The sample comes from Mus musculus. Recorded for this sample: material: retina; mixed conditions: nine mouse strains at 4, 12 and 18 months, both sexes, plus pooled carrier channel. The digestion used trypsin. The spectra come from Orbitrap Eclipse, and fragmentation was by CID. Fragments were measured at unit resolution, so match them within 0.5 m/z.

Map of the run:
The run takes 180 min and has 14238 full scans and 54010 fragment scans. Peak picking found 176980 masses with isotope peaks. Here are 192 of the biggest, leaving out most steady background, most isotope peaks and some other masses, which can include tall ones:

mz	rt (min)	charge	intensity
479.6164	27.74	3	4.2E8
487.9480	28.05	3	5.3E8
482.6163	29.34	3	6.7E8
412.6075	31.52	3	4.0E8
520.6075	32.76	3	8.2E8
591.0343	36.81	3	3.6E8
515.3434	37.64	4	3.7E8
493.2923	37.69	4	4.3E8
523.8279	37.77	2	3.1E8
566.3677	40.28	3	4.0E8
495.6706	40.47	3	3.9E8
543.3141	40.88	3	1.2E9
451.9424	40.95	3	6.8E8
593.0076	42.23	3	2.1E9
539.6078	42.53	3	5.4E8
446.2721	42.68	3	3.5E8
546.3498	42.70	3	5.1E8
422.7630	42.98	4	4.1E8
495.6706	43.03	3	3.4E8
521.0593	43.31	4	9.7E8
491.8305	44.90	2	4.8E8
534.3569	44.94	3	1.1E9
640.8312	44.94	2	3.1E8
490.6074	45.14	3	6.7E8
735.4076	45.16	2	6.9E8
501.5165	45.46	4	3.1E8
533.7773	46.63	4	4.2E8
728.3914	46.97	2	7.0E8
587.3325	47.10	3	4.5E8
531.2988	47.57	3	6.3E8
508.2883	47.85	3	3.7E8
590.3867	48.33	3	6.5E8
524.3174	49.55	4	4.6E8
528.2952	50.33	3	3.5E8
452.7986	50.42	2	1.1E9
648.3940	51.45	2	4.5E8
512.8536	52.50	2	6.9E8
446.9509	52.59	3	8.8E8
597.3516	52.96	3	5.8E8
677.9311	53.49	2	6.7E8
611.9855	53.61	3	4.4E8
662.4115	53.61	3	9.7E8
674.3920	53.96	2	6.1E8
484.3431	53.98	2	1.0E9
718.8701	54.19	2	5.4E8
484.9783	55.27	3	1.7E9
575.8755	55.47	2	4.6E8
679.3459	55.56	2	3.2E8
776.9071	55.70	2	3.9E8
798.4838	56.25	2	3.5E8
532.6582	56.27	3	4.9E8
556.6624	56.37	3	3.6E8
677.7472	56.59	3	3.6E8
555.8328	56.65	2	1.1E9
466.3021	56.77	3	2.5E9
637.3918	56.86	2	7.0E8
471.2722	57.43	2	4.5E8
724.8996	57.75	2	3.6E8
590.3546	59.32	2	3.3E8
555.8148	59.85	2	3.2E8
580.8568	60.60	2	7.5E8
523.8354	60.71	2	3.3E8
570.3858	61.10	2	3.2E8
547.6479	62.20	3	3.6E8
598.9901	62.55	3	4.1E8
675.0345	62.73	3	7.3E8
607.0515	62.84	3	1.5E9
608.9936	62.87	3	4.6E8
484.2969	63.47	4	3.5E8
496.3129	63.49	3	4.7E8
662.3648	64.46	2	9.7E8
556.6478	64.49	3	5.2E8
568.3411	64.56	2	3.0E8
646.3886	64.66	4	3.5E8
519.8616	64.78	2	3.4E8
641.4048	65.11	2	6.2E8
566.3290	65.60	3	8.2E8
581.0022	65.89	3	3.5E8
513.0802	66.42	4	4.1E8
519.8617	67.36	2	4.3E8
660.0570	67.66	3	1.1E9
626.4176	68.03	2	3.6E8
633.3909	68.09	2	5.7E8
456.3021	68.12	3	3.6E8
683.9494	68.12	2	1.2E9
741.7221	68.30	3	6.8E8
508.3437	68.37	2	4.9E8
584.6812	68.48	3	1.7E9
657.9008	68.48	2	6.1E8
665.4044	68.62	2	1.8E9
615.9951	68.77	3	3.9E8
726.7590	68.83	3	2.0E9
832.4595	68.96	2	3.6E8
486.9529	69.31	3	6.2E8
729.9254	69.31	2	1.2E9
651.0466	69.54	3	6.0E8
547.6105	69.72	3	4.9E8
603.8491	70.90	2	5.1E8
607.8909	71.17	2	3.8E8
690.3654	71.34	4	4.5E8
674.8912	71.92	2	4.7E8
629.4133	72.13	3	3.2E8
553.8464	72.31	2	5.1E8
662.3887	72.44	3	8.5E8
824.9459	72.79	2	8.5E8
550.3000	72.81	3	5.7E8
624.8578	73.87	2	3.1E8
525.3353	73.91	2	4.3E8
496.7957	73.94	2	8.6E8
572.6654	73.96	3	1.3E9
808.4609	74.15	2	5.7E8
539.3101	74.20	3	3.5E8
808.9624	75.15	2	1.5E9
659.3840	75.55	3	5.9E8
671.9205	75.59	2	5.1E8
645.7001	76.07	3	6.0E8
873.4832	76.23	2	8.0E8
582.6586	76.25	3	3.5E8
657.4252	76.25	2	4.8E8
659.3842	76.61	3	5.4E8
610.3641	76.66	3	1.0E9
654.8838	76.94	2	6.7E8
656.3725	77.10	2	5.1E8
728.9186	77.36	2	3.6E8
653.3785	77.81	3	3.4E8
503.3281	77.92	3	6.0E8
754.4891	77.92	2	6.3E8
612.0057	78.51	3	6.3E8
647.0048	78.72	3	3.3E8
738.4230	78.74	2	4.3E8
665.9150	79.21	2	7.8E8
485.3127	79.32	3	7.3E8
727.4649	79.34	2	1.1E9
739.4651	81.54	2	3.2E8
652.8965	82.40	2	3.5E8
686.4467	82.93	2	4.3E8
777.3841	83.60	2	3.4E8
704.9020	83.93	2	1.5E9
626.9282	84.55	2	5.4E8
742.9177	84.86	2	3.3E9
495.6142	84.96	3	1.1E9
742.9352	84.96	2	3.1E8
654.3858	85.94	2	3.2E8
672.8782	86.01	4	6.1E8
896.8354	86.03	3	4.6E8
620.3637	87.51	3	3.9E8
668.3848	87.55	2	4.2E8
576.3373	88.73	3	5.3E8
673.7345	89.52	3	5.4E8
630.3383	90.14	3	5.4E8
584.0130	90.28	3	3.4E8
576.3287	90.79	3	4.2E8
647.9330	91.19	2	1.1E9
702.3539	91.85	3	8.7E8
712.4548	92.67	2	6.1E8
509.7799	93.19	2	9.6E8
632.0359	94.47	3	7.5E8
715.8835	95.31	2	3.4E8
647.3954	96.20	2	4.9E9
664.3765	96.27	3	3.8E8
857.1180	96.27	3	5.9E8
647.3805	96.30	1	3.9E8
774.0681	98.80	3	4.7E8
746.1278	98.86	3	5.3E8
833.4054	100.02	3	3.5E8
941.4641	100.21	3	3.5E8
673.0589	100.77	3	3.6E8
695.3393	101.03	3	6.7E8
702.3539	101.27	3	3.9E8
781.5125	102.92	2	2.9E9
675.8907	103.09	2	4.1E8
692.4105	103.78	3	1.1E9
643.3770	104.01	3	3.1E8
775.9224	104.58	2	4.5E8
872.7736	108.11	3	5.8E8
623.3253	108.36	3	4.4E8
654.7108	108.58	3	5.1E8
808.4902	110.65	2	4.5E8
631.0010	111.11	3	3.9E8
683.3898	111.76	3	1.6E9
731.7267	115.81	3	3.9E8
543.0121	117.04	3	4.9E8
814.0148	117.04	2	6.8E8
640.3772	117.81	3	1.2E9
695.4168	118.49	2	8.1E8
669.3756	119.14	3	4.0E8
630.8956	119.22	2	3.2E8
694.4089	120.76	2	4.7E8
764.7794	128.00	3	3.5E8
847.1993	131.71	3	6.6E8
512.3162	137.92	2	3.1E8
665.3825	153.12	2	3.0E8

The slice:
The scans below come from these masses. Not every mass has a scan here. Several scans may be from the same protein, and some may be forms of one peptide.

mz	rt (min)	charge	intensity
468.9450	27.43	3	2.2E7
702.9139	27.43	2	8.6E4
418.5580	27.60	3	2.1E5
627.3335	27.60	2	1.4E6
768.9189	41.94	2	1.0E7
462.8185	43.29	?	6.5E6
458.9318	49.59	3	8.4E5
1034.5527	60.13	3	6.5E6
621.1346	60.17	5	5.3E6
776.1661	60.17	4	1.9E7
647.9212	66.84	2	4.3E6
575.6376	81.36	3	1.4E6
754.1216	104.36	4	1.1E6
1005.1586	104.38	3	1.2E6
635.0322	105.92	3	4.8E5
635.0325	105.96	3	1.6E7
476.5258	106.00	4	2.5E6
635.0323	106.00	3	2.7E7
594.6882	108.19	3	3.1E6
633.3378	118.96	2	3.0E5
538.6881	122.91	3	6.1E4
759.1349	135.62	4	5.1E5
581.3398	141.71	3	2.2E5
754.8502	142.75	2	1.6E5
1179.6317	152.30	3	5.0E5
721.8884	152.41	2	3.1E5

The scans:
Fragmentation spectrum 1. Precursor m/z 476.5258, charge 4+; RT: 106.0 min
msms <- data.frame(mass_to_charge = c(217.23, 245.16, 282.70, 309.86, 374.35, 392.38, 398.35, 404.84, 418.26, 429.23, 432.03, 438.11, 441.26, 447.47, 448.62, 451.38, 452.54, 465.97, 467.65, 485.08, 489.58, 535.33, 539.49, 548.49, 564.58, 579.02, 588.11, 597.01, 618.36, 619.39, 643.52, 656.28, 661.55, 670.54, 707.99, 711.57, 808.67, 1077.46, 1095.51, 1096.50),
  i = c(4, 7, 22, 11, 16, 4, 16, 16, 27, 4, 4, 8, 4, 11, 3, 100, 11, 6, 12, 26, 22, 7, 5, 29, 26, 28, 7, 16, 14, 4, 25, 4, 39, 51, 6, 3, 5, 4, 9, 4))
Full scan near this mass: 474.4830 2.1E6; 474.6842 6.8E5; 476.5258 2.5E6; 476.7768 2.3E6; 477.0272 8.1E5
Interpreted peaks:
ion	m/z
y1	451.38
y2	564.58
y2^2+	282.70
y3	711.57
y4	808.67
y4^2+	404.84
y6^2+	535.33
y7^2+	579.02
y8^2+	643.52
y9^2+	707.99
b1	418.26
b2	489.58
b3	618.36
b3^2+	309.86
b4^2+	374.35
b7	1095.51
b7^2+	548.49
b8^2+	597.01
b9^2+	670.54
b6-18^2+	465.97
b7-18^2+	539.49
b9-18^2+	661.55
y1 iso1	452.54
b3 iso1	619.39
b7 iso1	1096.50
Matches: {"[+304.2071]-IAEESNFPFIK[+304.2071]": "99%"}
Protein: Vesicle-fusing ATPase (Nsf, P46460)

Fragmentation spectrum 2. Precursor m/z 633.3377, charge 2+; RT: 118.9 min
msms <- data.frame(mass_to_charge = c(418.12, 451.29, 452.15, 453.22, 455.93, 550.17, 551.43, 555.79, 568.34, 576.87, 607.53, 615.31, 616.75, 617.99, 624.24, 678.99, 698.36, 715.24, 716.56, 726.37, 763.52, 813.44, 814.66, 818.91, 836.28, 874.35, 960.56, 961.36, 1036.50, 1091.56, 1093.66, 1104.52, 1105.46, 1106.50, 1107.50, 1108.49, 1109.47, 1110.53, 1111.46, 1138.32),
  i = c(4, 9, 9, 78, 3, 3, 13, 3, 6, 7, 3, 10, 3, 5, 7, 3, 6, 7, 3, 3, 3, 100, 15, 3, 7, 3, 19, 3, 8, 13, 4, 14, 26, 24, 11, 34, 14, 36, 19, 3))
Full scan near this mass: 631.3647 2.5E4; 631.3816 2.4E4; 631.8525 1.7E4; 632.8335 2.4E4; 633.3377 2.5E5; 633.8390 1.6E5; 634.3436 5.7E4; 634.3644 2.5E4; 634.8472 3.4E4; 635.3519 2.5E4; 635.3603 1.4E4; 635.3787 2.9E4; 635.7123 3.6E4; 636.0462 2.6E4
Interpreted peaks:
ion	m/z
y3	453.22
y4	568.34
y5	715.24
b1	452.15
b2	551.43
b4	813.44
b5	960.56
b6	1091.56
y4-18	550.17
parent-18^2+	624.24
b5 iso1	961.36
Matches: {"[+304.2071]-FVFDFMR": "99%"}
Protein: WD repeat and FYVE domain-containing protein 3 (Wdfy3, Q6VNB8)

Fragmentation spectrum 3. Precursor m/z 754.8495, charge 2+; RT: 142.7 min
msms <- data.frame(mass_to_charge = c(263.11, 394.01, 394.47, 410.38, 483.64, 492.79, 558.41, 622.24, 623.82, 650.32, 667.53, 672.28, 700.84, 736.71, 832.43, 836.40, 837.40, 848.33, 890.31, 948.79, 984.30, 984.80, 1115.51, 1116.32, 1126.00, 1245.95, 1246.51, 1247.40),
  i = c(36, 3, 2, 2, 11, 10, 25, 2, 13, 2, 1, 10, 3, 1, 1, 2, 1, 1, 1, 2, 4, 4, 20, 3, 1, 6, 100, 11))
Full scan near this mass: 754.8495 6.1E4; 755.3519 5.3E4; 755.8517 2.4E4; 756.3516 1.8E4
Interpreted peaks:
ion	m/z
y2	263.11
y3	394.01
y5	672.28
b5	837.40
b6	984.30
b7	1115.51
b8	1246.51
b7 iso1	1116.32
b8 iso1	1247.40
Matches: {"[+304.2071]-DAMQSFMMPF": "99%"}
Protein: WW domain-binding protein 2 (Wbp2, P97765)

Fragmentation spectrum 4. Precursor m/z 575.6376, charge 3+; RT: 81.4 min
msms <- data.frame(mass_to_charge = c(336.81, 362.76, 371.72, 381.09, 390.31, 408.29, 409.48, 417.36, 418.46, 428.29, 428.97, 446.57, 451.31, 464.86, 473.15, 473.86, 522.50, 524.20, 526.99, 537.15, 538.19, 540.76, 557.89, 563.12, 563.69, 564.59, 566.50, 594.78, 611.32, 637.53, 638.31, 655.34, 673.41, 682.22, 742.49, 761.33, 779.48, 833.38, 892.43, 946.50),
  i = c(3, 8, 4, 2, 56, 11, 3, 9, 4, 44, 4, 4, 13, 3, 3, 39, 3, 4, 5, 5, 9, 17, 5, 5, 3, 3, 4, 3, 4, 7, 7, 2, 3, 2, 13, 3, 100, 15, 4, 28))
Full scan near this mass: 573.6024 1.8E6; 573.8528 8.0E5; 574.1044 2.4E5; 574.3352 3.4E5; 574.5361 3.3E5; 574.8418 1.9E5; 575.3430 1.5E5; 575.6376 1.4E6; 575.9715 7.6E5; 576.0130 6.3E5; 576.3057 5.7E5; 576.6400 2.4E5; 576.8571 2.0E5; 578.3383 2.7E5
Interpreted peaks:
ion	m/z
y4	524.20
y5	611.32
y6	682.22
y7	779.48
y8	892.43
y9^2+	526.99
b4	673.41
b5	833.38
b5^2+	417.36
b6	946.50
b6^2+	473.86
b7^2+	522.50
b8^2+	557.89
b4-18	655.34
y7^2+ or a1	390.31
Matches: {"[+304.2071]-LPASC[+57.0215]LPASDSFR": "99%"}
Protein: WD repeat-containing protein 7 (Wdr7, Q920I9)

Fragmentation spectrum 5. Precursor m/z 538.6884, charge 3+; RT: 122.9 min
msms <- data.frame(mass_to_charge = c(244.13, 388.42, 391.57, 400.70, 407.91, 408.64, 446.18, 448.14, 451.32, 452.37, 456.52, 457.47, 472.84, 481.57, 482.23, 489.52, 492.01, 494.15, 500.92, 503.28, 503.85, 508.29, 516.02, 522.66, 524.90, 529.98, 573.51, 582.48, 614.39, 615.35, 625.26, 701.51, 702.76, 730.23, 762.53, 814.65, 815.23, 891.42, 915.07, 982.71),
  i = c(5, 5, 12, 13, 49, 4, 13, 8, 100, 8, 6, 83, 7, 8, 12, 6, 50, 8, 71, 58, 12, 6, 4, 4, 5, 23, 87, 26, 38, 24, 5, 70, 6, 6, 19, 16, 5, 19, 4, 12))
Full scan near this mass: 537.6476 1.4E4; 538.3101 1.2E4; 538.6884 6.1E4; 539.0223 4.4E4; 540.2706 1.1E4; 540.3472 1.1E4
Interpreted peaks:
ion	m/z
y1	451.32
y2	614.39
y4^2+	400.70
b5	814.65
b5^2+	407.91
b7^2+	500.92
b8^2+	582.48
b7-18	982.71
b7-18^2+	492.01
b8-18^2+	573.51
a2	503.28
y5^2+ or b6^2+	457.47
y3 or b4	701.51
y1 iso1	452.37
Matches: {"[+304.2071]-ILGIIVSYK[+304.2071]": "85%", "[+304.2071]-LLGILVSYK[+304.2071]": "15%"}
These differ only by I and L, which have the same mass.
Protein: Beta-arrestin-1 (Arrb1, Q8BWG8) (or a close relative)

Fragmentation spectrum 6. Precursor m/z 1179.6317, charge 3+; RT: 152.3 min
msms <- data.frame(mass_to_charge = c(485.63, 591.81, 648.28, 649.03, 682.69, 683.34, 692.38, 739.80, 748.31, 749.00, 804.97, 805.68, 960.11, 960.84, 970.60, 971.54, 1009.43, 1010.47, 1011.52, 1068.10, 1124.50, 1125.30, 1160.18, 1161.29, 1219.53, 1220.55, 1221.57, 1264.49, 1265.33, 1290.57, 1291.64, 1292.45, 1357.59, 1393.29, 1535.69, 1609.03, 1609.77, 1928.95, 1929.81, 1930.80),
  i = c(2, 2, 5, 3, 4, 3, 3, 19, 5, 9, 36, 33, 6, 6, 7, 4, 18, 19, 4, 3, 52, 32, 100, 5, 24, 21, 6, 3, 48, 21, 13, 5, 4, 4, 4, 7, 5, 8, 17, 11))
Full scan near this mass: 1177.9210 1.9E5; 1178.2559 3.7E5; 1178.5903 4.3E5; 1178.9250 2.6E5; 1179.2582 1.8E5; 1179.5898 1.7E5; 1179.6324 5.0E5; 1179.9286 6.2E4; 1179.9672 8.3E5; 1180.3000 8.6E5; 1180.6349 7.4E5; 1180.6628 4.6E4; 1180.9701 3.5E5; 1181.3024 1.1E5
Interpreted peaks:
ion	m/z
y10	1009.43
y12	1219.53
y13	1290.57
y20	1928.95
b6	970.60
b6^2+	485.63
b8^2+	591.81
b9^2+	648.28
b10^2+	692.38
b11^2+	748.31
b12	1609.03
b12^2+	804.97
b15^2+	960.11
b16^2+	1010.47
b19^2+	1124.50
b6 iso1	971.54
y12 iso1	1220.55
y13 iso1	1291.64
Matches: {"[+304.2071]-SHIQSLPDLSLLPNVTGGLAPLPSAGDLFSTD": "90%"}
Protein: Regulation of nuclear pre-mRNA domain-containing protein 1B (Rprd1b, Q9CSU0)

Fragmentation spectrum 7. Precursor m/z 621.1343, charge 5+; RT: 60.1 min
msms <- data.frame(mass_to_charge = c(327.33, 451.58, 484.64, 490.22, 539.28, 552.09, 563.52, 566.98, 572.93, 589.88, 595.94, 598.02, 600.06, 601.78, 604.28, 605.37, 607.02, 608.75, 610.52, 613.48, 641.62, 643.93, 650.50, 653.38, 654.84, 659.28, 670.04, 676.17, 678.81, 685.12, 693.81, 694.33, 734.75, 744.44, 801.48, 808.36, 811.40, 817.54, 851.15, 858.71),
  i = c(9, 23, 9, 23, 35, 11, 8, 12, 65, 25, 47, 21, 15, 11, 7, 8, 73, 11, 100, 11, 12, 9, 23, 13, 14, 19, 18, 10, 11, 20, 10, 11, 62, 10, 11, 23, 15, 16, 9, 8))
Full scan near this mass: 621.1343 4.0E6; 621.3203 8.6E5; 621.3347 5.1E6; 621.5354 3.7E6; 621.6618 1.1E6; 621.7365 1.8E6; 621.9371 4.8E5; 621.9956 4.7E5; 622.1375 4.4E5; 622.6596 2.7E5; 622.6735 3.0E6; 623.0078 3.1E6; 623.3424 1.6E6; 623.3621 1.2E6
Interpreted peaks:
ion	m/z
y3	653.38
y3^2+	327.33
y9^2+	607.02
y10^2+	650.50
y11^2+	694.33
y12^2+	744.44
b6^2+	613.48
b7^2+	670.04
b8^2+	734.75
b10^2+	858.71
b6-18^2+	604.28
Matches: {"[+304.2071]-TK[+304.2071]SENGLEFTSSGSANTETTK[+304.2071]": "99%"}
Protein: Non-selective voltage-gated ion channel VDAC1 (Vdac1, Q60932)

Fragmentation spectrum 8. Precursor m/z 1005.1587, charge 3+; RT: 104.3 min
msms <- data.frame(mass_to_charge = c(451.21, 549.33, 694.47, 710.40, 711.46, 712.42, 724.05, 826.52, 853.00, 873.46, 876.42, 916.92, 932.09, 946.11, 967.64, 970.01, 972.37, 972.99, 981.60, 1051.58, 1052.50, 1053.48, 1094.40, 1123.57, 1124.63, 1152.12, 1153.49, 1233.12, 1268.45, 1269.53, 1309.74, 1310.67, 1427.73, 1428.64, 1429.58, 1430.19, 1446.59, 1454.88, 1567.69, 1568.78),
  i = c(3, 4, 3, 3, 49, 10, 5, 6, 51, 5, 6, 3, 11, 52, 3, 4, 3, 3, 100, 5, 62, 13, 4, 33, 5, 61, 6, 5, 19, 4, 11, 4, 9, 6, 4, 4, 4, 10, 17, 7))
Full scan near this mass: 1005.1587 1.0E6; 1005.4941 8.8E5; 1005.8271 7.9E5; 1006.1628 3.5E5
Interpreted peaks:
ion	m/z
y1	451.21
y3	711.46
y4	826.52
y6	1052.50
y7	1123.57
y8	1309.74
y9	1446.59
y9^2+	724.05
y11^2+	873.46
y17^2+	1233.12
b2	549.33
b5	876.42
b7	1153.49
b8	1268.45
b10	1567.69
b11^2+	853.00
b12^2+	946.11
b13^2+	981.60
b15^2+	1094.40
b16^2+	1152.12
y3-17	694.47
y3 iso1	712.42
y6 iso1	1053.48
y7 iso1	1124.63
b8 iso1	1269.53
y8 iso1	1310.67
b10 iso1	1568.78
Matches: {"[+304.2071]-EN[+0.9840]NNVNYDWIHWAPEDPYK[+304.2071]": "90%"}
Protein: 1,4-alpha-glucan-branching enzyme (Gbe1, Q9D6Y9)

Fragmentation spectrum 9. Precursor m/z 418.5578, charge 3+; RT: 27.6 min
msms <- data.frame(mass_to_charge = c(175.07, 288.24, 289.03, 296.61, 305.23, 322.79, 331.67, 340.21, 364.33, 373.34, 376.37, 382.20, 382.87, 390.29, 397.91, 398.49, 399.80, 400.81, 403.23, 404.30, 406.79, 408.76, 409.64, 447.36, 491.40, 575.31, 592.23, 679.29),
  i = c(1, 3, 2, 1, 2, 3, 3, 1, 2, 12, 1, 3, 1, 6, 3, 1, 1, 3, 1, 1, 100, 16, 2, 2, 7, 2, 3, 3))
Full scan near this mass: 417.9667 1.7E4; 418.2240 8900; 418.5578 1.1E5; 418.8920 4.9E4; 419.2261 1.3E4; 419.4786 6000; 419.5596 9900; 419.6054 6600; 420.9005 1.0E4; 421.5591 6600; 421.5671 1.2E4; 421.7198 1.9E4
Interpreted peaks:
ion	m/z
y4	491.40
y5	592.23
y6	679.29
b2	447.36
b5^2+	382.20
b4-18^2+	322.79
b5-18^2+	373.34
b6-18^2+	408.76
Matches: {"[+304.2071]-AAQSTAMNR": "90%"}
Protein: Vesicle-fusing ATPase (Nsf, P46460)

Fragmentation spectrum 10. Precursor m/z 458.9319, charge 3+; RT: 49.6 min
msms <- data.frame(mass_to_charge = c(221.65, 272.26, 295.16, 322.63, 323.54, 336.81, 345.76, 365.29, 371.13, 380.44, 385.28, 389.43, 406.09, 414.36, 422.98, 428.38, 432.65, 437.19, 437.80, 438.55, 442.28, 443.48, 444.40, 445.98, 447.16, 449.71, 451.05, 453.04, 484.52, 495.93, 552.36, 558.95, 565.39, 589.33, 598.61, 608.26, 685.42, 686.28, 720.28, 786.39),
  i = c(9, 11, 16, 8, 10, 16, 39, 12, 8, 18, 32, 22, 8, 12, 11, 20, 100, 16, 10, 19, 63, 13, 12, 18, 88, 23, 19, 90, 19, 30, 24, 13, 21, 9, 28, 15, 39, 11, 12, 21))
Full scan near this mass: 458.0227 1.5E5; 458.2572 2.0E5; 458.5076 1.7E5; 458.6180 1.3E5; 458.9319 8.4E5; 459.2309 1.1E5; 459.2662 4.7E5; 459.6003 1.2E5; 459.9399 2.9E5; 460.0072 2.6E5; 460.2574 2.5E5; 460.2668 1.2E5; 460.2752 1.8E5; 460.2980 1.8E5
Interpreted peaks:
ion	m/z
y2	272.26
y3	385.28
y6	685.42
y7	786.39
b1	442.28
b1^2+	221.65
b2	589.33
b2^2+	295.16
b3^2+	345.76
b4^2+	389.43
b6^2+	495.93
b7^2+	552.36
b4-18^2+	380.44
a1	414.36
parent-18^3+	453.04
y6 iso1	686.28
Matches: {"[+304.2071]-HFTSNVLPR": "99%"}
Protein: 1,4-alpha-glucan-branching enzyme (Gbe1, Q9D6Y9)

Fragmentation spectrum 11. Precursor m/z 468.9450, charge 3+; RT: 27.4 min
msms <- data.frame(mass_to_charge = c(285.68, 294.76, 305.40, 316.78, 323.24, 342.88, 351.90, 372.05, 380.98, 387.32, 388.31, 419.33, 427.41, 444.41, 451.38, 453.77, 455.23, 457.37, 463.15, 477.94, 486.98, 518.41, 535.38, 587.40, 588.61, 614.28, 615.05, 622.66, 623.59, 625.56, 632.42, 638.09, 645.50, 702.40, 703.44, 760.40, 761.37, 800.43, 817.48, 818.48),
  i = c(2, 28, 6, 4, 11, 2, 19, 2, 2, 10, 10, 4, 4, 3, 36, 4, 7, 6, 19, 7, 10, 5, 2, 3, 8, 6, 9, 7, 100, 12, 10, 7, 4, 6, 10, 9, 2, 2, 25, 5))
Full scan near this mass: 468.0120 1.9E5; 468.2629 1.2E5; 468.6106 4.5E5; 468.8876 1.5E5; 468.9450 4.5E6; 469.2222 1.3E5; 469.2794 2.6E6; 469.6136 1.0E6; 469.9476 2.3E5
Interpreted peaks:
ion	m/z
y1	451.38
y2^2+	294.76
y3	645.50
y3^2+	323.24
y4	702.40
y4^2+	351.90
y5^2+	387.32
y6^2+	444.41
b1	419.33
b2	518.41
b3	632.42
b4	703.44
b5	760.40
b5^2+	380.98
b6	817.48
b7^2+	477.94
b6-17	800.43
parent-18^3+	463.15
b5 iso1	761.37
b6 iso1	818.48
Matches: {"[+304.2071]-NVNAGGHK[+304.2071]": "99%"}
Protein: Non-selective voltage-gated ion channel VDAC1 (Vdac1, Q60932)

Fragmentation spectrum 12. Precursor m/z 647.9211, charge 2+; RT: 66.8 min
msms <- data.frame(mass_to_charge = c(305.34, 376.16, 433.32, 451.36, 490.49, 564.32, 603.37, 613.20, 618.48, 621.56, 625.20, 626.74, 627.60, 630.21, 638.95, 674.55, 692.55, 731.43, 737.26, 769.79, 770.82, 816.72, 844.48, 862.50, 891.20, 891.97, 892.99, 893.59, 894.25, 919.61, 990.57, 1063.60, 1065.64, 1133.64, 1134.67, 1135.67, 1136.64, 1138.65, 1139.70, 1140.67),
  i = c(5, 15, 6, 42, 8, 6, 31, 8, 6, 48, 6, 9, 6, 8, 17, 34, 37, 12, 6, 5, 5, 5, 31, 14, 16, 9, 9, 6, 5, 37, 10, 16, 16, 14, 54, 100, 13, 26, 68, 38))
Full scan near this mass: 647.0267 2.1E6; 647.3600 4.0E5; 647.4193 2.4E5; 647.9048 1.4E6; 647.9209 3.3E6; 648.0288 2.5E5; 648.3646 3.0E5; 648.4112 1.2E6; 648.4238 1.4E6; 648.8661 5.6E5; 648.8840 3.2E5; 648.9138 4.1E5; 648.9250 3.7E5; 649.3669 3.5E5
Interpreted peaks:
ion	m/z
y1	451.36
y2	564.32
y3	621.56
y4	692.55
y6	862.50
y7	919.61
b1	376.16
b3	490.49
b5	674.55
b6	731.43
b7	844.48
b4 or y3-18	603.37
parent-18^2+	638.95
Matches: {"[+304.2071]-AGGIAGLK[+304.2071]": "99%"}
Protein: Amino acid transporter heavy chain SLC3A2 (Slc3a2, P10852)

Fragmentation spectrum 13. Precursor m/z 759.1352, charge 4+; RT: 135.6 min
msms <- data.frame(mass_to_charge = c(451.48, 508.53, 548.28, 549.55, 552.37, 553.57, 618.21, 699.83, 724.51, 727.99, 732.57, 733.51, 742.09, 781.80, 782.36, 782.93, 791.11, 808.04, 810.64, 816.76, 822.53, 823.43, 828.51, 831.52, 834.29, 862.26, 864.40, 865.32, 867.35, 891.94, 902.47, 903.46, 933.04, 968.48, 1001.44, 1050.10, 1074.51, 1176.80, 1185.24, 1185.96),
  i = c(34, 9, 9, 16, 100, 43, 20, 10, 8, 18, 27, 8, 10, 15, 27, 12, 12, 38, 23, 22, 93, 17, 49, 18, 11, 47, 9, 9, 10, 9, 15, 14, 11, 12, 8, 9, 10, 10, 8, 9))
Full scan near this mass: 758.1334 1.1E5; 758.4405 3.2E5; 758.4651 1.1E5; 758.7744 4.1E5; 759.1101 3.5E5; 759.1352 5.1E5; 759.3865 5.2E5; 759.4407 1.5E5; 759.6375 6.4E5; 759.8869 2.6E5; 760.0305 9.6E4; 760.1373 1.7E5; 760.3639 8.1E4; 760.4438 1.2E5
Interpreted peaks:
ion	m/z
y1	451.48
y2	552.37
b4	831.52
b6	1074.51
b10^2+	781.80
b11^2+	810.64
b12^2+	867.35
b18^2+	1185.24
Matches: {"[+304.2071]-TDFYDQC[+57.0215]NDVGLMAYLGTITK[+304.2071]": "90%"}
Protein: COP9 signalosome complex subunit 6 (Cops6, O88545)

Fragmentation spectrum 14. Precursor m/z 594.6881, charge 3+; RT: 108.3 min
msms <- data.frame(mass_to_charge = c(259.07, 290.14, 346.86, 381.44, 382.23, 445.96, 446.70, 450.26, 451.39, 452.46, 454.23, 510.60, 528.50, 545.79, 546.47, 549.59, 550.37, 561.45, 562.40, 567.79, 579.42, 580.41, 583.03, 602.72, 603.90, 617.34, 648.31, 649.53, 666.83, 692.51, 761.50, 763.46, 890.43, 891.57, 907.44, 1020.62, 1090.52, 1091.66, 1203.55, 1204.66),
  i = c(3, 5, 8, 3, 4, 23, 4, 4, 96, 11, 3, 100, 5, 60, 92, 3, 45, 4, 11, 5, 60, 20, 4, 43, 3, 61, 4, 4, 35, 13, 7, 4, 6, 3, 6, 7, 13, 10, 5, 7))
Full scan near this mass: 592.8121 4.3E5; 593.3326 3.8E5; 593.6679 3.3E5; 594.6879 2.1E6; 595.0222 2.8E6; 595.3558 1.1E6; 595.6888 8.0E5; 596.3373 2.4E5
Interpreted peaks:
ion	m/z
y1	451.39
y2	579.42
y2^2+	290.14
y3	692.51
y3^2+	346.86
y4	763.46
y4^2+	382.23
y5^2+	446.70
y7^2+	567.79
b3	648.31
b4	761.50
b5	890.43
b5^2+	445.96
b6^2+	510.60
b7	1090.52
b7^2+	545.79
b8^2+	602.72
b9^2+	666.83
y2-18	561.45
y2-17	562.40
y1 iso1	452.46
y2 iso1	580.41
b5 iso1	891.57
b7 iso1	1091.66
Matches: {"[+304.2071]-LTELEEALQK[+304.2071]": "99%"}
Protein: Keratin, type II cytoskeletal 5 (Krt5, Q922U2) (or a close relative), a common contaminant

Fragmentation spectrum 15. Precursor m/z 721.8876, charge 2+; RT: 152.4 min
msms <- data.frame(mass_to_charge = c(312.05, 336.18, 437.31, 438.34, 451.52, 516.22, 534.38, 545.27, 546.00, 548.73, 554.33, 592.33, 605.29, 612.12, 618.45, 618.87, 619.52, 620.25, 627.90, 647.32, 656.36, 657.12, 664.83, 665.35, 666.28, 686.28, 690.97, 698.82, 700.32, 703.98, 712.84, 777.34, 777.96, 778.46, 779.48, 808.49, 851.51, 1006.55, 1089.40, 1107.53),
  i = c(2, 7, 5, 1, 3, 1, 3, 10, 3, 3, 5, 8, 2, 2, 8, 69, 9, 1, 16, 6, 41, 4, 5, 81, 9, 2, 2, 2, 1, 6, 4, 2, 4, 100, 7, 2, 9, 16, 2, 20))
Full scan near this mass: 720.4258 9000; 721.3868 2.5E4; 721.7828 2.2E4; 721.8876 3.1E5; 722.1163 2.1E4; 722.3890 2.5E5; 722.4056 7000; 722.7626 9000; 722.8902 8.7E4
Interpreted peaks:
ion	m/z
y3	336.18
y4	437.31
y6	665.35
y7	851.51
b3	592.33
b4	778.46
b6	1006.55
b7	1107.53
y6-18	647.32
parent-18^2+	712.84
y4 iso1	438.34
y6 iso1	666.28
b4 iso1	779.48
Matches: {"[+304.2071]-SSLWPMTFGL": "85%"}
Protein: NADH dehydrogenase [ubiquinone] iron-sulfur protein 7, mitochondrial (Ndufs7, Q9DC70)

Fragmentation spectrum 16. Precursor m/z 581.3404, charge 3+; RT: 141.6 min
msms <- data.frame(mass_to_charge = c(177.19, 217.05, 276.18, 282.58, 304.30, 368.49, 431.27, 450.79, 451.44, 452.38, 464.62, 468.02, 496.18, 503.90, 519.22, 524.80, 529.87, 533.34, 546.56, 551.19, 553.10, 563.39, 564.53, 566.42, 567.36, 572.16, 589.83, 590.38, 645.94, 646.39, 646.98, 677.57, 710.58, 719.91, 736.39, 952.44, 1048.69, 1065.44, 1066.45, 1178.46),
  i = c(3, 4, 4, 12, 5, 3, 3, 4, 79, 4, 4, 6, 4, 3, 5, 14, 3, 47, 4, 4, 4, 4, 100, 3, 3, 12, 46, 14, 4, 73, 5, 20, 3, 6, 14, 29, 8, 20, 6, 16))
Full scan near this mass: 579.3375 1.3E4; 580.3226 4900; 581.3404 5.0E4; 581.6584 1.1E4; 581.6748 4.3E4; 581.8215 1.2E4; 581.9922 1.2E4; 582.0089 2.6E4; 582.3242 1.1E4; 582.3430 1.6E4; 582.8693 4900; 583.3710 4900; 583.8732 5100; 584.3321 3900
Interpreted peaks:
ion	m/z
y1	451.44
y2	564.53
y3	677.57
b3	276.18
b12	1065.44
b13	1178.46
b14^2+	646.39
y2-18	546.56
y7-17	1048.69
b7^2+ or y2^2+	282.58
b12^2+ or y7^2+	533.34
b13^2+ or y8^2+	589.83
y1 iso1	452.38
b12 iso1	1066.45
Matches: {"TSSSSGGLTISSLLK[+304.2071]": "65%", "[+304.2071]-M[+15.9949]QNEIEILK[+304.2071]": "15%"}
The fragments do not clearly separate these candidates.
Protein: Vacuolar protein sorting-associated protein 53 homolog (Vps53, Q8CCB4), if the peptide is right

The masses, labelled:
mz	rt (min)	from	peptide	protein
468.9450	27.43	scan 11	[+304.2071]-NVNAGGHK[+304.2071]	Vdac1
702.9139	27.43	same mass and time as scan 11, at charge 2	[+304.2071]-NVNAGGHK[+304.2071]	Vdac1
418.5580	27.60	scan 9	[+304.2071]-AAQSTAMNR	Nsf
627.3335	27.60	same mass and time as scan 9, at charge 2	[+304.2071]-AAQSTAMNR	Nsf
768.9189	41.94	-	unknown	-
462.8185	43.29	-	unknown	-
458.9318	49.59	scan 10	[+304.2071]-HFTSNVLPR	Gbe1
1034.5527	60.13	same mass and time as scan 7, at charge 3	[+304.2071]-TK[+304.2071]SENGLEFTSSGSANTETTK[+304.2071]	Vdac1
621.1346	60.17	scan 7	[+304.2071]-TK[+304.2071]SENGLEFTSSGSANTETTK[+304.2071]	Vdac1
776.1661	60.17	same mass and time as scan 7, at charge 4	[+304.2071]-TK[+304.2071]SENGLEFTSSGSANTETTK[+304.2071]	Vdac1
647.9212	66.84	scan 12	[+304.2071]-AGGIAGLK[+304.2071]	Slc3a2
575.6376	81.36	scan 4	[+304.2071]-LPASC[+57.0215]LPASDSFR	Wdr7
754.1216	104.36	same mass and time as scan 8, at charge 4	[+304.2071]-EN[+0.9840]NNVNYDWIHWAPEDPYK[+304.2071]	Gbe1
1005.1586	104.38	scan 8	[+304.2071]-EN[+0.9840]NNVNYDWIHWAPEDPYK[+304.2071]	Gbe1
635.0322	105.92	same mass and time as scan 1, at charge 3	[+304.2071]-IAEESNFPFIK[+304.2071]	Nsf
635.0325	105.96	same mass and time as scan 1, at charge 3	[+304.2071]-IAEESNFPFIK[+304.2071]	Nsf
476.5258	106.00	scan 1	[+304.2071]-IAEESNFPFIK[+304.2071]	Nsf
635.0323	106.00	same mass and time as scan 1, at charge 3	[+304.2071]-IAEESNFPFIK[+304.2071]	Nsf
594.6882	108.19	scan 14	[+304.2071]-LTELEEALQK[+304.2071]	Krt5 (or a close relative), a contaminant
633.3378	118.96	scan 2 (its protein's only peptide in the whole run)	[+304.2071]-FVFDFMR	Wdfy3 (rests on one peptide)
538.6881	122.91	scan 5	[+304.2071]-ILGIIVSYK[+304.2071]	Arrb1 (or a close relative)
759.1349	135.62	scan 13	[+304.2071]-TDFYDQC[+57.0215]NDVGLMAYLGTITK[+304.2071]	Cops6
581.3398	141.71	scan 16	TSSSSGGLTISSLLK[+304.2071] (uncertain)	Vps53, if the peptide is right
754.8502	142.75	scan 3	[+304.2071]-DAMQSFMMPF	Wbp2
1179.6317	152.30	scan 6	[+304.2071]-SHIQSLPDLSLLPNVTGGLAPLPSAGDLFSTD	Rprd1b
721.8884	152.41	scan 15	[+304.2071]-SSLWPMTFGL	Ndufs7

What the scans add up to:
- Scans 1 and 9: 2 peptides of Vesicle-fusing ATPase (Nsf, P46460). These scans cover residues 447-455 and 556-566 of its 744 residues.
- Scans 7 and 11: 2 peptides of Non-selective voltage-gated ion channel VDAC1 (Vdac1, Q60932). These scans cover residues 46-66 and 280-287 of its 296 residues.
- Scans 8 and 10: 2 peptides of 1,4-alpha-glucan-branching enzyme (Gbe1, Q9D6Y9). These scans cover residues 167-185 and 218-226 of its 702 residues.